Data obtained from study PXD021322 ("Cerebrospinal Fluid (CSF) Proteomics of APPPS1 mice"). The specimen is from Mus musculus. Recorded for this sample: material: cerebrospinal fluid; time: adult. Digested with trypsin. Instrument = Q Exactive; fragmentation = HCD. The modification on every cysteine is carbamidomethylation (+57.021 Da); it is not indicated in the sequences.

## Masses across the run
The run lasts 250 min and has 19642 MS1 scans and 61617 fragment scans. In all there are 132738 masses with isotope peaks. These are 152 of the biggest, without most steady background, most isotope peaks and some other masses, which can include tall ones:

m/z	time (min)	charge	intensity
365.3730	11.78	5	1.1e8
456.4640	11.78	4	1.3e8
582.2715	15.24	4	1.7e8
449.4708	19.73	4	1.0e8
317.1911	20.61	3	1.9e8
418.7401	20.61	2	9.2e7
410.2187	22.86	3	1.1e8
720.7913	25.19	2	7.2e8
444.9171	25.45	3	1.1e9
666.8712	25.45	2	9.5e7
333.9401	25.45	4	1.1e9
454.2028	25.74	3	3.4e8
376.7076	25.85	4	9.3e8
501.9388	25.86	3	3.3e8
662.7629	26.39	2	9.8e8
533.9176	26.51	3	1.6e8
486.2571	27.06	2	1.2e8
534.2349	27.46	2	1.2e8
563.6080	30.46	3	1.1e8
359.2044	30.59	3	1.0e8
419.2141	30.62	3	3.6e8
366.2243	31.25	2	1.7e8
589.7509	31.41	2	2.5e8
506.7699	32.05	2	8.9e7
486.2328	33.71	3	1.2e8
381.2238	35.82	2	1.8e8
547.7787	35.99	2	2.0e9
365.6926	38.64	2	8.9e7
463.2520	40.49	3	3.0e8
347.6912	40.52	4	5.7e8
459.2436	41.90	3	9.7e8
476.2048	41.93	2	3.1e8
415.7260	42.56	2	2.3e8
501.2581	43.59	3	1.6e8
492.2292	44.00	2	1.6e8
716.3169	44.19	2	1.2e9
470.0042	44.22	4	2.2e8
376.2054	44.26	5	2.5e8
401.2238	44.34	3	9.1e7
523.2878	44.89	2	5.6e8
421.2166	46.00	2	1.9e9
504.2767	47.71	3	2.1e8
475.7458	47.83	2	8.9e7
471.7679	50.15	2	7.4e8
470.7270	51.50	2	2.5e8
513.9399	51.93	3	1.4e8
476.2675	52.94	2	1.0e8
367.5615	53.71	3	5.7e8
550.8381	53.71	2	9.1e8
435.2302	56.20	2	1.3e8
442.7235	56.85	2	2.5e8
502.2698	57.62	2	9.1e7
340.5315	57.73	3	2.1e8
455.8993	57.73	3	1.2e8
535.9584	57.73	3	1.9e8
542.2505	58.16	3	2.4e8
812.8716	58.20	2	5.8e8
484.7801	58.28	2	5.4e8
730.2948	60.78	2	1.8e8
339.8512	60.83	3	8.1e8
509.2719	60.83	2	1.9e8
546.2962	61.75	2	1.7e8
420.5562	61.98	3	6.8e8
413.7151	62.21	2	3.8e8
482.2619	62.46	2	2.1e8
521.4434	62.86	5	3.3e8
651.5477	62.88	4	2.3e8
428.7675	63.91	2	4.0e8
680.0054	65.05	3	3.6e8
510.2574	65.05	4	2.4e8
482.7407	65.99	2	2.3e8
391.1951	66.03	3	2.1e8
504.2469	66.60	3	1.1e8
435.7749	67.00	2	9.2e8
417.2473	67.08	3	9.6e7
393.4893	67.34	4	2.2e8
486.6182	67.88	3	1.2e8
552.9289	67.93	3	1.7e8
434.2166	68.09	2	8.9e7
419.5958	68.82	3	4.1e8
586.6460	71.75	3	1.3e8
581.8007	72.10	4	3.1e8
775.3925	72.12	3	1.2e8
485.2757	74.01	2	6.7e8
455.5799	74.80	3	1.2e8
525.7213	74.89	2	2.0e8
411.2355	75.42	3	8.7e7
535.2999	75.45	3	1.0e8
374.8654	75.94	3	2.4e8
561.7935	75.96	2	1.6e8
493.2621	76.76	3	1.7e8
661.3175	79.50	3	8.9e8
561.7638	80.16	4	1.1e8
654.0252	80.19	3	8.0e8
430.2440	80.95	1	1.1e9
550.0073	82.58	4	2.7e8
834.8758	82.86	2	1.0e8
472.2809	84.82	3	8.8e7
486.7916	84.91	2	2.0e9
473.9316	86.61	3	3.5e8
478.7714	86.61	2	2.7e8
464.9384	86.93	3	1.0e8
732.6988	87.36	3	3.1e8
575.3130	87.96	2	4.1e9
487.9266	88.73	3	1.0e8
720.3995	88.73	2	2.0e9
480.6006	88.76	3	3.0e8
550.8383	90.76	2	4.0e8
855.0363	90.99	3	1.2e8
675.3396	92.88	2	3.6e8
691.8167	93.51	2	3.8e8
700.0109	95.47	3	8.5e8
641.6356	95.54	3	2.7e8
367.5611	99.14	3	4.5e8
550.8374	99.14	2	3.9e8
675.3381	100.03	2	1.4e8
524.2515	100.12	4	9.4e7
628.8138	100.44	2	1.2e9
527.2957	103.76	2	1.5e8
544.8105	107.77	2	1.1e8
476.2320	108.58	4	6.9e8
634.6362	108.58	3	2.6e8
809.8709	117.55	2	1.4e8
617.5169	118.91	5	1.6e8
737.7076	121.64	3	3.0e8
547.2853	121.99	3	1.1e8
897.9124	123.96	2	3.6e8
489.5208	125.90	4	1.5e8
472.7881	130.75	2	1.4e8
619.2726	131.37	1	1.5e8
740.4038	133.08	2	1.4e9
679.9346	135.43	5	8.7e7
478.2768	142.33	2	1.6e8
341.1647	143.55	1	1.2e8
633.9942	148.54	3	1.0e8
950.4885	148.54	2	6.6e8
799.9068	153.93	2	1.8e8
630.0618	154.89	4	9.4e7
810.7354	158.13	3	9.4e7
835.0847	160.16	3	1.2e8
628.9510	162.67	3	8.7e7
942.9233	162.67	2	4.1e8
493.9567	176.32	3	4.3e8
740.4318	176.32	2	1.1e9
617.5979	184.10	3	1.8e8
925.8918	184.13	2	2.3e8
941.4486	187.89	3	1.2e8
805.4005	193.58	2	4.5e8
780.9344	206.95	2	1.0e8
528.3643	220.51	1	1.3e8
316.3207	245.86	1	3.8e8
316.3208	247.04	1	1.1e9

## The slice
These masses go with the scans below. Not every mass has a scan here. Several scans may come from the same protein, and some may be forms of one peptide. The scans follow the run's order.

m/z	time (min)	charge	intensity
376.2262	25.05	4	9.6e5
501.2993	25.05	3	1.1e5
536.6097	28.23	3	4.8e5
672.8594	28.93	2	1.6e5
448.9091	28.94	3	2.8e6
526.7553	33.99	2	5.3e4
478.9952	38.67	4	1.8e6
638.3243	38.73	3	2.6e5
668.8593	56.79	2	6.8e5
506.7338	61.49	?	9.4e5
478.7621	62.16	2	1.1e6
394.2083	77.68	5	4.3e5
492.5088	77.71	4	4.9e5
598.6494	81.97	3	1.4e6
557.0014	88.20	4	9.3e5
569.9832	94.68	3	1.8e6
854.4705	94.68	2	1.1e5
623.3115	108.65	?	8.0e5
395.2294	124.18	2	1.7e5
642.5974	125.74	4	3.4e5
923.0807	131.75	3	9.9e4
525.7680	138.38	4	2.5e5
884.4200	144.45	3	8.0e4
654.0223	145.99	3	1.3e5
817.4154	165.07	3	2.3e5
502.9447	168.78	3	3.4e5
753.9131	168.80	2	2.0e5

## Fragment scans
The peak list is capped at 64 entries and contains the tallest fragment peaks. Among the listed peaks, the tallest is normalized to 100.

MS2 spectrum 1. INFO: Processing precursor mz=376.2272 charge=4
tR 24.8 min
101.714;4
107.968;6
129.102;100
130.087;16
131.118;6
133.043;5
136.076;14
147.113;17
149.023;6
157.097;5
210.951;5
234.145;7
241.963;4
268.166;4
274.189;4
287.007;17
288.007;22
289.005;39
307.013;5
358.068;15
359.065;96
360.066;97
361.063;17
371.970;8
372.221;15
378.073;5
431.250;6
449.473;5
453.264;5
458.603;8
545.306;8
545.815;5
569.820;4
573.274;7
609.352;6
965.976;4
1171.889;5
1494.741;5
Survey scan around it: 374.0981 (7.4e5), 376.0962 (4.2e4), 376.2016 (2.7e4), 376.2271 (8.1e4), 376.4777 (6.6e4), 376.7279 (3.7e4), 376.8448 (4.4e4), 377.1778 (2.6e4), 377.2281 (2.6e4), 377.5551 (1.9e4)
Fragment annotation: y1-H2O 129.102, y1-NH3 130.087, y1 147.113, y2 234.145, b3-NH3 268.166, p-NH3⁴⁺ 371.970, p-NH3⁴⁺ iso1 372.221, y7²⁺ 431.250, y12³⁺ 458.603, y9²⁺ 545.306, b10-NH3²⁺ 569.820, y10²⁺ 609.352
ID: KGVKVENRPFLSK
How sure: probable, 90%

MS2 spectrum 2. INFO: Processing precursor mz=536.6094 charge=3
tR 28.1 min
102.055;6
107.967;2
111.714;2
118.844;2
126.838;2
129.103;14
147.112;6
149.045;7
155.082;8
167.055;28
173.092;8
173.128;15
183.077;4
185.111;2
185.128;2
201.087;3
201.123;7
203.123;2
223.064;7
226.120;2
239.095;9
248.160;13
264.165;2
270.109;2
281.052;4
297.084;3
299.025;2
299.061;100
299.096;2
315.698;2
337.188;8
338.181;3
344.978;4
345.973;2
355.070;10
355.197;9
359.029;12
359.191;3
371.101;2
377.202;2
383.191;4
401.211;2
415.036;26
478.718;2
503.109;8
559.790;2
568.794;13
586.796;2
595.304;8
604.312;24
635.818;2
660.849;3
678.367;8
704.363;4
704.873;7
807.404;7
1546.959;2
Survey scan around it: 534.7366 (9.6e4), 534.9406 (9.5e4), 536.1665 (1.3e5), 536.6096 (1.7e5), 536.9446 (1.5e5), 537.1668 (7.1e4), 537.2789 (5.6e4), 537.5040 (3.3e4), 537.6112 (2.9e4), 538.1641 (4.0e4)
Fragment annotation: a1 102.055, y1-H2O 129.103, y1 147.112, a2 173.092, b2-H2O 183.077, b2 201.087, y2 248.160, b3-H2O 270.109, y3-H2O 359.191, y3 377.202, b4-H2O 383.191, b8²⁺ 401.211, y10-H2O²⁺ 559.790, y10²⁺ 568.794, y11-H2O²⁺ 595.304, y11²⁺ 604.312, y12²⁺ 660.849, y6 678.367, y13²⁺ 704.363, y7 807.404
ID: EASLASNKETTVETK
How sure: confident, 99%

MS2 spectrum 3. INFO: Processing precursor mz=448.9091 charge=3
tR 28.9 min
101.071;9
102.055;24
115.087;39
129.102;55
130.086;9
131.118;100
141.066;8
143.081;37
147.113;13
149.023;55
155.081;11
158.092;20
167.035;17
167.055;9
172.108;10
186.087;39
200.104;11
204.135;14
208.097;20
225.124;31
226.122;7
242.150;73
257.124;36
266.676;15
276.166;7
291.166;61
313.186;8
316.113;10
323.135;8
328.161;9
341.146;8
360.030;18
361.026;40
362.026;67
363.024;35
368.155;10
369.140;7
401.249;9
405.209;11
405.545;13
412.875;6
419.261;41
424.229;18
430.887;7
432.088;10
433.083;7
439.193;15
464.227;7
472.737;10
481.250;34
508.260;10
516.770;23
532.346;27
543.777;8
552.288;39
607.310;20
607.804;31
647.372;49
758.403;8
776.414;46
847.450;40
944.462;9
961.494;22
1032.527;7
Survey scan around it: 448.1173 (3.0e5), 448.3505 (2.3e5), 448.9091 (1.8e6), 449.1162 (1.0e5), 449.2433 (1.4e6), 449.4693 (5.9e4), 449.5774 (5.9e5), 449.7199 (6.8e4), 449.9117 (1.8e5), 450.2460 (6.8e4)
Fragment annotation: immonium Q 101.071, immonium E 102.055, AA-CO internal 115.087, y1-H2O 129.102, y1-NH3 130.086, AA internal 143.081, y1 147.113, AN-CO internal 158.092, QA-CO internal 172.108, AN internal 186.087, QA internal 200.104, y2 204.135, b2-NH3 225.124, b2 242.150, AAN internal 257.124, y5²⁺ 266.676, y3 291.166, b3 313.186, AED internal 316.113, AANA internal 328.161, y4-H2O 401.249, y4 419.261, y8²⁺ 424.229, y9-NH3²⁺ 472.737, y9²⁺ 481.250, y10-NH3²⁺ 508.260, y10²⁺ 516.770, y5 532.346, y11-NH3²⁺ 543.777, y11²⁺ 552.288, y12-H2O²⁺ 607.310, y12-NH3²⁺ 607.804, y6 647.372, y7-H2O 758.403, y7 776.414, y8 847.450, y9-NH3 944.462, y9 961.494, y10 1032.527
ID: LQAANAEDIKSGK
How sure: confident, 99%

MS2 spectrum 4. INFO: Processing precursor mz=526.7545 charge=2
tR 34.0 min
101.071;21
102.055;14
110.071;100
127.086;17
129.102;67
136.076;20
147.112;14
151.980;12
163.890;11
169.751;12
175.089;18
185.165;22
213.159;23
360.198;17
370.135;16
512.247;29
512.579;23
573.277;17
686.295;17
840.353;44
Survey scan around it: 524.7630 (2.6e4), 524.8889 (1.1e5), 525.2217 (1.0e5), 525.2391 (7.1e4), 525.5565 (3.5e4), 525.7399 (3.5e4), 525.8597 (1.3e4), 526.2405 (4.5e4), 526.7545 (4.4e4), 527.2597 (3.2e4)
Fragment annotation: none
ID: unidentified

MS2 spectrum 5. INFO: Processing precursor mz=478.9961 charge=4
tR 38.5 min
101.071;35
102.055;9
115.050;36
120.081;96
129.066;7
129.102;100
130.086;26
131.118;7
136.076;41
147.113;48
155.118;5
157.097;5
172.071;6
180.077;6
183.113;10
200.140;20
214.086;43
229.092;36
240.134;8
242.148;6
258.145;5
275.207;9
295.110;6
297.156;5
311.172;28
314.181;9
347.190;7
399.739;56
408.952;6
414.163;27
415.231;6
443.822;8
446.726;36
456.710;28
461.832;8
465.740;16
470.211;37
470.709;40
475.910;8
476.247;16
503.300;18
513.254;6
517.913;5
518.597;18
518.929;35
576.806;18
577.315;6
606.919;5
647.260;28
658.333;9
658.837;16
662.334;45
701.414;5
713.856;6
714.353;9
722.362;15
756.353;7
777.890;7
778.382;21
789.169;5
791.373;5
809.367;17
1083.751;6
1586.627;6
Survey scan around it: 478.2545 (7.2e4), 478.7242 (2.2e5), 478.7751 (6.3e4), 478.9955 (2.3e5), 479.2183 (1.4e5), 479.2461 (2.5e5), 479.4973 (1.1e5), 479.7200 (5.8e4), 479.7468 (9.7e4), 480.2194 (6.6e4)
Fragment annotation: immonium Q 101.071, immonium E 102.055, b2 115.050, y1-H2O 129.102, y1-NH3 130.086, immonium Y 136.076, y1 147.113, b3 229.092, y2 275.207, y4 503.300, y9²⁺ 576.806, y10²⁺ 658.333, y11-NH3²⁺ 713.856, y11-NH3²⁺ iso1 714.353, y11²⁺ 722.362, y12-NH3²⁺ 777.890
ID: GGNIQQYTYKQEPMKK
How sure: confident, 99%

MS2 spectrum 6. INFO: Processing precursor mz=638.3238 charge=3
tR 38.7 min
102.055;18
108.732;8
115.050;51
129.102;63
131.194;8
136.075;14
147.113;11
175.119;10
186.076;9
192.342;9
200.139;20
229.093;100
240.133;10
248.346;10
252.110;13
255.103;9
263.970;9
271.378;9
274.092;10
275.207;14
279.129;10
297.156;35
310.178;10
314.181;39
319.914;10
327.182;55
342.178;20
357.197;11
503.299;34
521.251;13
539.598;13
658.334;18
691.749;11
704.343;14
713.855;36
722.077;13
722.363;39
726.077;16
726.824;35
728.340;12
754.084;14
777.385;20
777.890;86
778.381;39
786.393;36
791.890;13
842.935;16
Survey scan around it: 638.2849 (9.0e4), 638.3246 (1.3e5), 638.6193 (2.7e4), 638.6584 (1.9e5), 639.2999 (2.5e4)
Same neutral mass as scan 5, in a different charge state and at about the same time. Shared peaks include that scan's b2, b3, y1, y2, y4, y10²⁺ and y11²⁺.
Fragment annotation: immonium E 102.055, b2 115.050, y1-H2O 129.102, immonium Y 136.075, y1 147.113, b3 229.093, y2 275.207, a4 314.181, b4 342.178, PMK internal 357.197, y4 503.299, y10²⁺ 658.334, y11-NH3²⁺ 713.855, y11²⁺ 722.363, y12-H2O²⁺ 777.385, y12-NH3²⁺ 777.890, y12²⁺ 786.393, y13²⁺ 842.935
ID: GGNIQQYTYKQEPMKK
How sure: confident, 99%

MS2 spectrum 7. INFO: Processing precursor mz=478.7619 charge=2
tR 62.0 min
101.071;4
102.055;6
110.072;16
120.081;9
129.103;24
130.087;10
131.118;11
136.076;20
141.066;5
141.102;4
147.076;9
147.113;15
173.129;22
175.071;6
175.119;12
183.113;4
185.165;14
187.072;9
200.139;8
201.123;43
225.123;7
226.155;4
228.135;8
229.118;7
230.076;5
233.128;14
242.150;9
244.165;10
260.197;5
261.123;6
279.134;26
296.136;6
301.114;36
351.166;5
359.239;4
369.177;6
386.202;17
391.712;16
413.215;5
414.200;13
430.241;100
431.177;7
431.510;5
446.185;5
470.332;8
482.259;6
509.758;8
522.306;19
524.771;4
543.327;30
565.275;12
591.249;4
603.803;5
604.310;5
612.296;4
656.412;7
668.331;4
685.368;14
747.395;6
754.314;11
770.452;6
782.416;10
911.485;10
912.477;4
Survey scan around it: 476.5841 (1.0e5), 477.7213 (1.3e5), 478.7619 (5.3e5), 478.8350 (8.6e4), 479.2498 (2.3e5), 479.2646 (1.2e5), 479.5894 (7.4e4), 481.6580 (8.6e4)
Fragment annotation: y1 175.119, b2 187.072, b3 301.114, a4 386.202, y4-NH3 413.215, b4 414.200, y4 430.241, y5 543.327, y6 656.412, y7 770.452
ID: ADNLIPGTR
How sure: confident, 99%
Probable co-eluting peptide: SSPYYALR (2+, m/z 478.75): b2 175.071, y3 359.239, y4 522.306, y5 685.368, y6 782.416

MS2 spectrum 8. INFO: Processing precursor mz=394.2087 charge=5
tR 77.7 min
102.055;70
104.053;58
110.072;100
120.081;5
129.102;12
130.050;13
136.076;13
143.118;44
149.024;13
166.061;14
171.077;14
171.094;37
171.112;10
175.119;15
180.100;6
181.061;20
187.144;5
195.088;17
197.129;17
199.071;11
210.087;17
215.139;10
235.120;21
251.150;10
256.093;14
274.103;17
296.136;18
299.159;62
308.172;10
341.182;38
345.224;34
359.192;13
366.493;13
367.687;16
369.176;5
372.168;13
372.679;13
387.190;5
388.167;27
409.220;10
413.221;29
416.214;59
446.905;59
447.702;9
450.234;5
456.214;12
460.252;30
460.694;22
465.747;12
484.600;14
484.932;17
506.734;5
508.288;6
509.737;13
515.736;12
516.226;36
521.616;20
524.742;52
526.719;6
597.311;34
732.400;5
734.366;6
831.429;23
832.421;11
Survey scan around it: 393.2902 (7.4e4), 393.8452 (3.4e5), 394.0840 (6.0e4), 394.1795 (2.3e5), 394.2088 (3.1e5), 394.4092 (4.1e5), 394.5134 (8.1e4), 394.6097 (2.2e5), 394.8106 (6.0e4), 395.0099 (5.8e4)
Fragment annotation: a1 102.055, immonium H 110.072, GI-CO internal 143.118, GI internal 171.112, y1 175.119, LT-CO internal 187.144, GH internal 195.088, VP internal 197.129, b2-H2O 199.071, LT internal 215.139, PH internal 235.120, HL internal 251.150, b3-H2O 256.093, b3 274.103, TGH internal 296.136, y5²⁺ 299.159, GHL internal 308.172, y3 345.224, a4 359.192, y6²⁺ 367.687, b4-H2O 369.176, b4 387.190, LTGH internal 409.220, y11³⁺ 413.221, y7²⁺ 416.214, y12³⁺ 446.905, y4 460.252, y8²⁺ 465.747, y13³⁺ 484.600, y13³⁺ iso1 484.932, b5 516.226, y5 597.311, y6 734.366, y7 831.429
ID: ESGIELTGHLVPHHDGLR
How sure: confident, 99%

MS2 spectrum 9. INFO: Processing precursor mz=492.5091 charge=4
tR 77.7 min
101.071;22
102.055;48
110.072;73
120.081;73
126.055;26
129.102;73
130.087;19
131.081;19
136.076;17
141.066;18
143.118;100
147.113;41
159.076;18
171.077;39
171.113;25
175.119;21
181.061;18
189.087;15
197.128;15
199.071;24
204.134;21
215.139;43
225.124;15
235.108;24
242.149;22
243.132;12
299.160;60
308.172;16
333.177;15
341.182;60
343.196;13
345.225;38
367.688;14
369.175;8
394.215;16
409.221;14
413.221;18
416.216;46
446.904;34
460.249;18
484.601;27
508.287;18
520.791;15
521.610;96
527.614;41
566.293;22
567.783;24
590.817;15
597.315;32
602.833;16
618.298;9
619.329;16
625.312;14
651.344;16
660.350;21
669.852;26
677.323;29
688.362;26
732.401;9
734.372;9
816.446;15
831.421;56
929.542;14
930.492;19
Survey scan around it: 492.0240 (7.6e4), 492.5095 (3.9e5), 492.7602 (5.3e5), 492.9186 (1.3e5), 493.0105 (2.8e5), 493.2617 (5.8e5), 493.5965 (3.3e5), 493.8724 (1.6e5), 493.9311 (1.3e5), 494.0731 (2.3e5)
Same neutral mass as scan 8, in a different charge state and at about the same time. Shared peaks include that scan's y5²⁺, y6, y6²⁺, y7, y7²⁺, y11³⁺, y12³⁺ and y13³⁺.
Fragment annotation: a1 102.055, immonium H 110.072, y1 175.119, a2 189.087, b2-H2O 199.071, y5²⁺ 299.160, GHL internal 308.172, y3 345.225, y6²⁺ 367.688, b4-H2O 369.175, y10³⁺ 394.215, LTGH internal 409.221, y11³⁺ 413.221, y7²⁺ 416.216, y12³⁺ 446.904, y4 460.249, y13³⁺ 484.601, y14³⁺ 527.614, y10²⁺ 590.817, y5 597.315, y11²⁺ 619.329, y12²⁺ 669.852, y6 734.372, y7 831.421, y8 930.492
ID: ESGIELTGHLVPHHDGLR
How sure: confident, 99%

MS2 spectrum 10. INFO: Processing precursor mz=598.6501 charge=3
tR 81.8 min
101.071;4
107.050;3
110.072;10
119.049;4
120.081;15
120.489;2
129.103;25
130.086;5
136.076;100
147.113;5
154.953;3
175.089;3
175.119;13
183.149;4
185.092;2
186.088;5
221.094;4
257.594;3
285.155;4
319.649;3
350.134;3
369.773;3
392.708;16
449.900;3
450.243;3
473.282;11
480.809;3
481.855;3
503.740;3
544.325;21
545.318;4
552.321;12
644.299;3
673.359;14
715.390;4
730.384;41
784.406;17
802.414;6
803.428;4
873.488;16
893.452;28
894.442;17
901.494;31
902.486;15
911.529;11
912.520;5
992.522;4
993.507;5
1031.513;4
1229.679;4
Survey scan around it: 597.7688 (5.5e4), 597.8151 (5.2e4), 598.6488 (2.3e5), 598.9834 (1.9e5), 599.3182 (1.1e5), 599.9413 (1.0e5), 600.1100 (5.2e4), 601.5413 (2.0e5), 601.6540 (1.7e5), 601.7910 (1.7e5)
Fragment annotation: immonium Q 101.071, immonium Y 136.076, y1 175.119, YG internal 221.094, YGE internal 350.134, b7-H2O²⁺ 392.708, y4 473.282, y5 544.325, b5 552.321, y6 673.359, b6 715.390, y7 730.384, b7-H2O 784.406, b7 802.414, y8 893.452, b8 901.494, y9 992.522
ID: RPAINYSVYGEAAQVR
How sure: confident, 99%

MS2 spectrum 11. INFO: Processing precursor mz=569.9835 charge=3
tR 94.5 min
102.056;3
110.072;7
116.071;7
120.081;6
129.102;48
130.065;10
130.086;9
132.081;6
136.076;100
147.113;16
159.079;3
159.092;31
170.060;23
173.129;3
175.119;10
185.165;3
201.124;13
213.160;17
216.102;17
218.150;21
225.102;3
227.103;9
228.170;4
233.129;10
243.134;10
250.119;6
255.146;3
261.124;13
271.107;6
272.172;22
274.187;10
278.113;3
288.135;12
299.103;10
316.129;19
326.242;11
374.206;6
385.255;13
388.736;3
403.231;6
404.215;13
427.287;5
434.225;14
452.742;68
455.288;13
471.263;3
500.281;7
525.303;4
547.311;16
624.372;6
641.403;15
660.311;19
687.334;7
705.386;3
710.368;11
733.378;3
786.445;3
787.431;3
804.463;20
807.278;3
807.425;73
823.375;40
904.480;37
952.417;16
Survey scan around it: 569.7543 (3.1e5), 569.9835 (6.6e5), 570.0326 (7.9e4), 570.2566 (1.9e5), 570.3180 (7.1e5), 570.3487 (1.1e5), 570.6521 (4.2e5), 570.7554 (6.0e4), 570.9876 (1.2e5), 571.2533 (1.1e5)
Fragment annotation: immonium E 102.056, y1-H2O 129.102, y1-NH3 130.086, immonium Y 136.076, y1 147.113, y2-NH3 201.124, y2 218.150, b2 228.170, YP-CO internal 233.129, NY-CO internal 250.119, YP internal 261.124, NY internal 278.113, PYI internal 374.206, y7²⁺ 404.215, y4 434.225, y8²⁺ 452.742, PPYI internal 471.263, y5 547.311, b6-NH3 624.372, b6 641.403, PPYISE internal 687.334, y6 710.368, b7-H2O 786.445, b7-NH3 787.431, b7 804.463, y7 807.425, y8 904.480
ID: VKVTVNYPPYISEAK
How sure: confident, 99%
Probable co-eluting peptide: WEYCDIPR (2+, m/z 569.75): y1 175.119, y2 272.172, b2 316.129, y3 385.255, y4 500.281, y5 660.311, y6 823.375, y7 952.417

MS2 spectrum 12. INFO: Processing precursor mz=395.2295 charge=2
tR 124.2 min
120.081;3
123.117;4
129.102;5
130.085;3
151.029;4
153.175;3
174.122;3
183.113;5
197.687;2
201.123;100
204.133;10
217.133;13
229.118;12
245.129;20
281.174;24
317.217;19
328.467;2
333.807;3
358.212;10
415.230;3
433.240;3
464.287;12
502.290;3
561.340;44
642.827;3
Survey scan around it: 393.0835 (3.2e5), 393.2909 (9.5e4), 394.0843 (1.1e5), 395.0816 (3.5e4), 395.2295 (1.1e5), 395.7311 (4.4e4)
Fragment annotation: immonium F 120.081, y1-H2O 129.102, y1-NH3 130.085, a2 201.123, y2 204.133, PF-CO internal 217.133, b2 229.118, PF internal 245.129, y5²⁺ 281.174, y3 317.217, LPF internal 358.212, y4 464.287, y5 561.340
ID: DLPFLGK
How sure: likely, 75%

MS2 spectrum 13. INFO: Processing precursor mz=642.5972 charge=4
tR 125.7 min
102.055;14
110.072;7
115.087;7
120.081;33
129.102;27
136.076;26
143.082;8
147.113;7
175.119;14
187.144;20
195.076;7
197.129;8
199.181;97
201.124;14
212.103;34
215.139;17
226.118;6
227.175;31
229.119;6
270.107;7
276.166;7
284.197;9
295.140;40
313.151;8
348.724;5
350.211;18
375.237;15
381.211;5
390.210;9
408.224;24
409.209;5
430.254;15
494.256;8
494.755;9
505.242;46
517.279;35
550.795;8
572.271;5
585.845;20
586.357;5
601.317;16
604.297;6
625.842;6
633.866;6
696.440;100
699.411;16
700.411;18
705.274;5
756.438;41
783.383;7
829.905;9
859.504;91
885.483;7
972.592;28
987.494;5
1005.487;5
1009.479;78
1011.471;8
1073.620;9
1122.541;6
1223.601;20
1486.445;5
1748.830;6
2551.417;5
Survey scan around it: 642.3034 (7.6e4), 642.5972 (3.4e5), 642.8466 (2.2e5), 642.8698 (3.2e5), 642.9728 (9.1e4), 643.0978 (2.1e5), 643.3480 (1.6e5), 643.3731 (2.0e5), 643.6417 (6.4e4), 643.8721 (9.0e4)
Fragment annotation: immonium E 102.055, immonium H 110.072, y1-H2O 129.102, y1 147.113, a2 199.181, b2 227.175, b3 284.197, SPQ-H2O internal 295.140, SPQ internal 313.151, y8²⁺ 505.242, y4 517.279, y6 783.383, y8 1009.479, b11 1073.620, y10 1223.601
ID: LLGIGGHLSPQGTLTLPEEHPCLK
How sure: probable, 90%

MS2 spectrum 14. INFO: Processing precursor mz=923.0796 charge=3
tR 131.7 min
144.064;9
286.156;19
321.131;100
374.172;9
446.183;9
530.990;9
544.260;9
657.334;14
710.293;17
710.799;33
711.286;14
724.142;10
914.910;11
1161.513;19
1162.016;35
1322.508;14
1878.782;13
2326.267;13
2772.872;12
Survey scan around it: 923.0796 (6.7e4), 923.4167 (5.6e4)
Fragment annotation: b2 286.156, b3 446.183, y12²⁺ 710.293, y12²⁺ iso1 710.799, y11 1322.508
ID: VWCPESGAHIPLPPSSEGCPWSCR at M+1
How sure: possible, 60%

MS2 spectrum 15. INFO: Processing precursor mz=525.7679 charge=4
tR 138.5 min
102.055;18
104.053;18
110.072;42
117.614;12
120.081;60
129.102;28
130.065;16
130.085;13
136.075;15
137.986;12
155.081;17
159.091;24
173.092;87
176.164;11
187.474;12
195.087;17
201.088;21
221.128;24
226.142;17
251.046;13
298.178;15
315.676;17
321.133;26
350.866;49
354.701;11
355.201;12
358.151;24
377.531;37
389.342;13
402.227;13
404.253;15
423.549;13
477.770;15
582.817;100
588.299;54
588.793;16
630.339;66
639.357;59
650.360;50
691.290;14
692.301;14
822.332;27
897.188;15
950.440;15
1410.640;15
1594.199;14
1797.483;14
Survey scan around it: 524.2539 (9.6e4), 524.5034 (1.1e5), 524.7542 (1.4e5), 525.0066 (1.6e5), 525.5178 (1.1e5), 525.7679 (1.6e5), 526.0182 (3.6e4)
Fragment annotation: immonium M 104.053, immonium H 110.072, immonium F 120.081, immonium Y 136.075, immonium W 159.091, b2 195.087, y9³⁺ 350.866, b3 358.151, y10²⁺ 582.817, y11²⁺ 639.357, y6 650.360, b5 691.290, b6 822.332
ID: GHYFWMLNPFRPPSPPR at M+1
How sure: probable, 90%

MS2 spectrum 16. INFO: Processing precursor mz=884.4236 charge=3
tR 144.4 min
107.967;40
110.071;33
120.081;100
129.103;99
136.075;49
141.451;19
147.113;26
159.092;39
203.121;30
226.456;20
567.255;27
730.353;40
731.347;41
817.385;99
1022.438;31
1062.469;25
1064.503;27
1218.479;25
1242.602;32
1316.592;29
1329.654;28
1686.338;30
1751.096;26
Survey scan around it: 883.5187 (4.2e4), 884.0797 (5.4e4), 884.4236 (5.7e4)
Fragment annotation: immonium F 120.081, immonium W 159.092, y6 730.353, y7 817.385, b9 1022.438, y12 1242.602, y13 1329.654
ID: SEKEGDTQFWLSSGPALSGSWQPR at M+1
How sure: possible, 60%

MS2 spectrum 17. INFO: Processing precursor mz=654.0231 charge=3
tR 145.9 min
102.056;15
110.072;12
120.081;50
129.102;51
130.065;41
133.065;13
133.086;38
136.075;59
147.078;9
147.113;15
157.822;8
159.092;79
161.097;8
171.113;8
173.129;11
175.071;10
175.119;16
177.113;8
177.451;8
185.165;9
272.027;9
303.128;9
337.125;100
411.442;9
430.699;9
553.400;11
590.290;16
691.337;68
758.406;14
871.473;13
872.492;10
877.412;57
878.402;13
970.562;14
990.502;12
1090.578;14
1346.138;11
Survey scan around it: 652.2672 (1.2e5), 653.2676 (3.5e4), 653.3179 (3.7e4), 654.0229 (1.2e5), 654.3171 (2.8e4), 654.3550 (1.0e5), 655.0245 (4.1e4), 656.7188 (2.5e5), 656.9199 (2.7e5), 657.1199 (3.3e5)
Fragment annotation: immonium E 102.056, a2 147.078, immonium W 159.092, b2 175.071, y1 175.119, b4 303.128, y7-NH3²⁺ 430.699, y5 590.290, y6 691.337, b8 758.406, y7 877.412, b10 970.562, y8 990.502
ID: SSAGLDKVIVLWTANTER
How sure: confident, 99%

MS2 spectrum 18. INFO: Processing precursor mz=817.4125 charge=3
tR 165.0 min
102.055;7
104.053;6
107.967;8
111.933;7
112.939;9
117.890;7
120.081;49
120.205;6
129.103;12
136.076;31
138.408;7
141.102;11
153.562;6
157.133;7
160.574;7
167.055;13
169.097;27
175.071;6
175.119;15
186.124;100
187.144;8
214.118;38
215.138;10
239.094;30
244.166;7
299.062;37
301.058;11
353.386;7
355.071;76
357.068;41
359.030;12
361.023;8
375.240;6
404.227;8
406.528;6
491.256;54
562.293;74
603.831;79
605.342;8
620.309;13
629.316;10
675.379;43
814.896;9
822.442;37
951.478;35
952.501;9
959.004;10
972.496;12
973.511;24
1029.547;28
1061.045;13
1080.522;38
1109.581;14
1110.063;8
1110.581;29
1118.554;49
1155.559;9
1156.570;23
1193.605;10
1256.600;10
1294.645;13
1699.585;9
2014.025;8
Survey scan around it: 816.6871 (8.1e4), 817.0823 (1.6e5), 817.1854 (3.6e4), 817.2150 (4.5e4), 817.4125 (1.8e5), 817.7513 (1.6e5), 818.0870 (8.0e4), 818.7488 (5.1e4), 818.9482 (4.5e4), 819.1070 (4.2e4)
Fragment annotation: immonium E 102.055, immonium F 120.081, y1 175.119, a2 186.124, TL-CO internal 187.144, b2 214.118, TL internal 215.138, y3 404.227, y4 491.256, y5 562.293, b11-NH3²⁺ 620.309, y6 675.379, y7 822.442, y8 951.478, y18²⁺ 1061.045, y9 1080.522, y19-H2O²⁺ 1109.581, y19-NH3²⁺ 1110.063, y19²⁺ 1118.554, b10 1155.559, b10 iso1 1156.570, y10 1193.605, b11 1256.600, y11 1294.645
ID: NVDTNQDRLVTLEEFLASTQR at M+1
How sure: likely, 80%
Runners-up: N(deam)VDTNQDRLVTLEEFLASTQR [unlikely, 5%]
The 1 Da shift has two readings: isotope or deamidation.

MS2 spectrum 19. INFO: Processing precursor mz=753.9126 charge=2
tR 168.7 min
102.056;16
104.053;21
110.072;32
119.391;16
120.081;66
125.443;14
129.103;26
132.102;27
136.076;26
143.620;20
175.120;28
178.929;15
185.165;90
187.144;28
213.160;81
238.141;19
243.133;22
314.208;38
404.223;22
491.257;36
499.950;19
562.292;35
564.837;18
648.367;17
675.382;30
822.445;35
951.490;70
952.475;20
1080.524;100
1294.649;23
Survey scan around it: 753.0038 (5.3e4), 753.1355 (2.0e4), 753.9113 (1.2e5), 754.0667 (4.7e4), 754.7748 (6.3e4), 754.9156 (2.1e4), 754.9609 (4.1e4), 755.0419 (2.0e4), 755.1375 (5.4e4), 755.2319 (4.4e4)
Fragment annotation: immonium E 102.056, immonium F 120.081, y1 175.120, a2 185.165, b2 213.160, LE internal 243.133, b3 314.208, y3 404.223, y4 491.257, y5 562.292, y6 675.382, y7 822.445, y8 951.490, y9 1080.524, y11 1294.649
ID: LVTLEEFLASTQR
How sure: confident, 99%

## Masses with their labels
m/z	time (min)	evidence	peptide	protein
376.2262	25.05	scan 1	KGVKVENRPFLSK	Ntm
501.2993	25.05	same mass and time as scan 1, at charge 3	KGVKVENRPFLSK	Ntm
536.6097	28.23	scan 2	EASLASNKETTVETK	Prg4
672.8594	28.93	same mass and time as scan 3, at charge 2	LQAANAEDIKSGK	Nucb1
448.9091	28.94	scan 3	LQAANAEDIKSGK	Nucb1
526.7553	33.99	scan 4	unlabelled	-
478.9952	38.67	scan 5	GGNIQQYTYKQEPMKK	Prg4
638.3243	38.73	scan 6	GGNIQQYTYKQEPMKK	Prg4
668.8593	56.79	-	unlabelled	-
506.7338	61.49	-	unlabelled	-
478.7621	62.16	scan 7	ADNLIPGTR	Isyna1
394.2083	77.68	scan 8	ESGIELTGHLVPHHDGLR	Celsr2
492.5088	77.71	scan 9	ESGIELTGHLVPHHDGLR	Celsr2
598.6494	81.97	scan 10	RPAINYSVYGEAAQVR	Prg4
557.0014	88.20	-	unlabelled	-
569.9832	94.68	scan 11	VKVTVNYPPYISEAK	Ntm
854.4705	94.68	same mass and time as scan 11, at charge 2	VKVTVNYPPYISEAK	Ntm
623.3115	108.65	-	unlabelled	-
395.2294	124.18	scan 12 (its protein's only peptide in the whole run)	DLPFLGK (uncertain)	Kiaa0319, if the peptide is right (rests on one peptide)
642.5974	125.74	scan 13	LLGIGGHLSPQGTLTLPEEHPCLK	Celsr2
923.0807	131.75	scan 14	VWCPESGAHIPLPPSSEGCPWSCR at M+1 (uncertain)	Celsr2, if the peptide is right
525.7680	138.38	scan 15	GHYFWMLNPFRPPSPPR at M+1	Prg4
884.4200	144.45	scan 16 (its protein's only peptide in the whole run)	SEKEGDTQFWLSSGPALSGSWQPR at M+1 (uncertain)	Cd109, if the peptide is right (rests on one peptide)
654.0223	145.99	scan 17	SSAGLDKVIVLWTANTER	Isyna1
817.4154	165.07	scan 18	NVDTNQDRLVTLEEFLASTQR at M+1 (uncertain)	Nucb1
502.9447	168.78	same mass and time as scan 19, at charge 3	LVTLEEFLASTQR	Nucb1
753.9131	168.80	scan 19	LVTLEEFLASTQR	Nucb1

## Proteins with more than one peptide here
- Scans 1 and 11: 2 peptides of Neurotrimin (Ntm, Q99PJ0). These scans cover residues 215-229 and 267-279 of its 344 residues.
- Scans 2, 5, 6, 10 and 15: 4 peptides of Proteoglycan 4 (Prg4, Q9JM99). These scans cover residues 270-284, 816-832, 914-929 and 934-949 of its 1054 residues.
- Scans 3, 18 and 19: 3 peptides of Nucleobindin-1 (Nucb1, Q02819). These scans cover residues 71-83 and 302-322 of its 459 residues.
- Scans 7 and 17: 2 peptides of Inositol-3-phosphate synthase 1 (Isyna1, Q9JHU9). These scans cover residues 192-200 and 216-233 of its 557 residues.
- Scans 8, 9 and 13: 2 peptides of Cadherin EGF LAG seven-pass G-type receptor 2 (Celsr2, Q9R0M0). These scans cover residues 74-91 and 116-139 of its 2919 residues. Scan 14 may belong here too.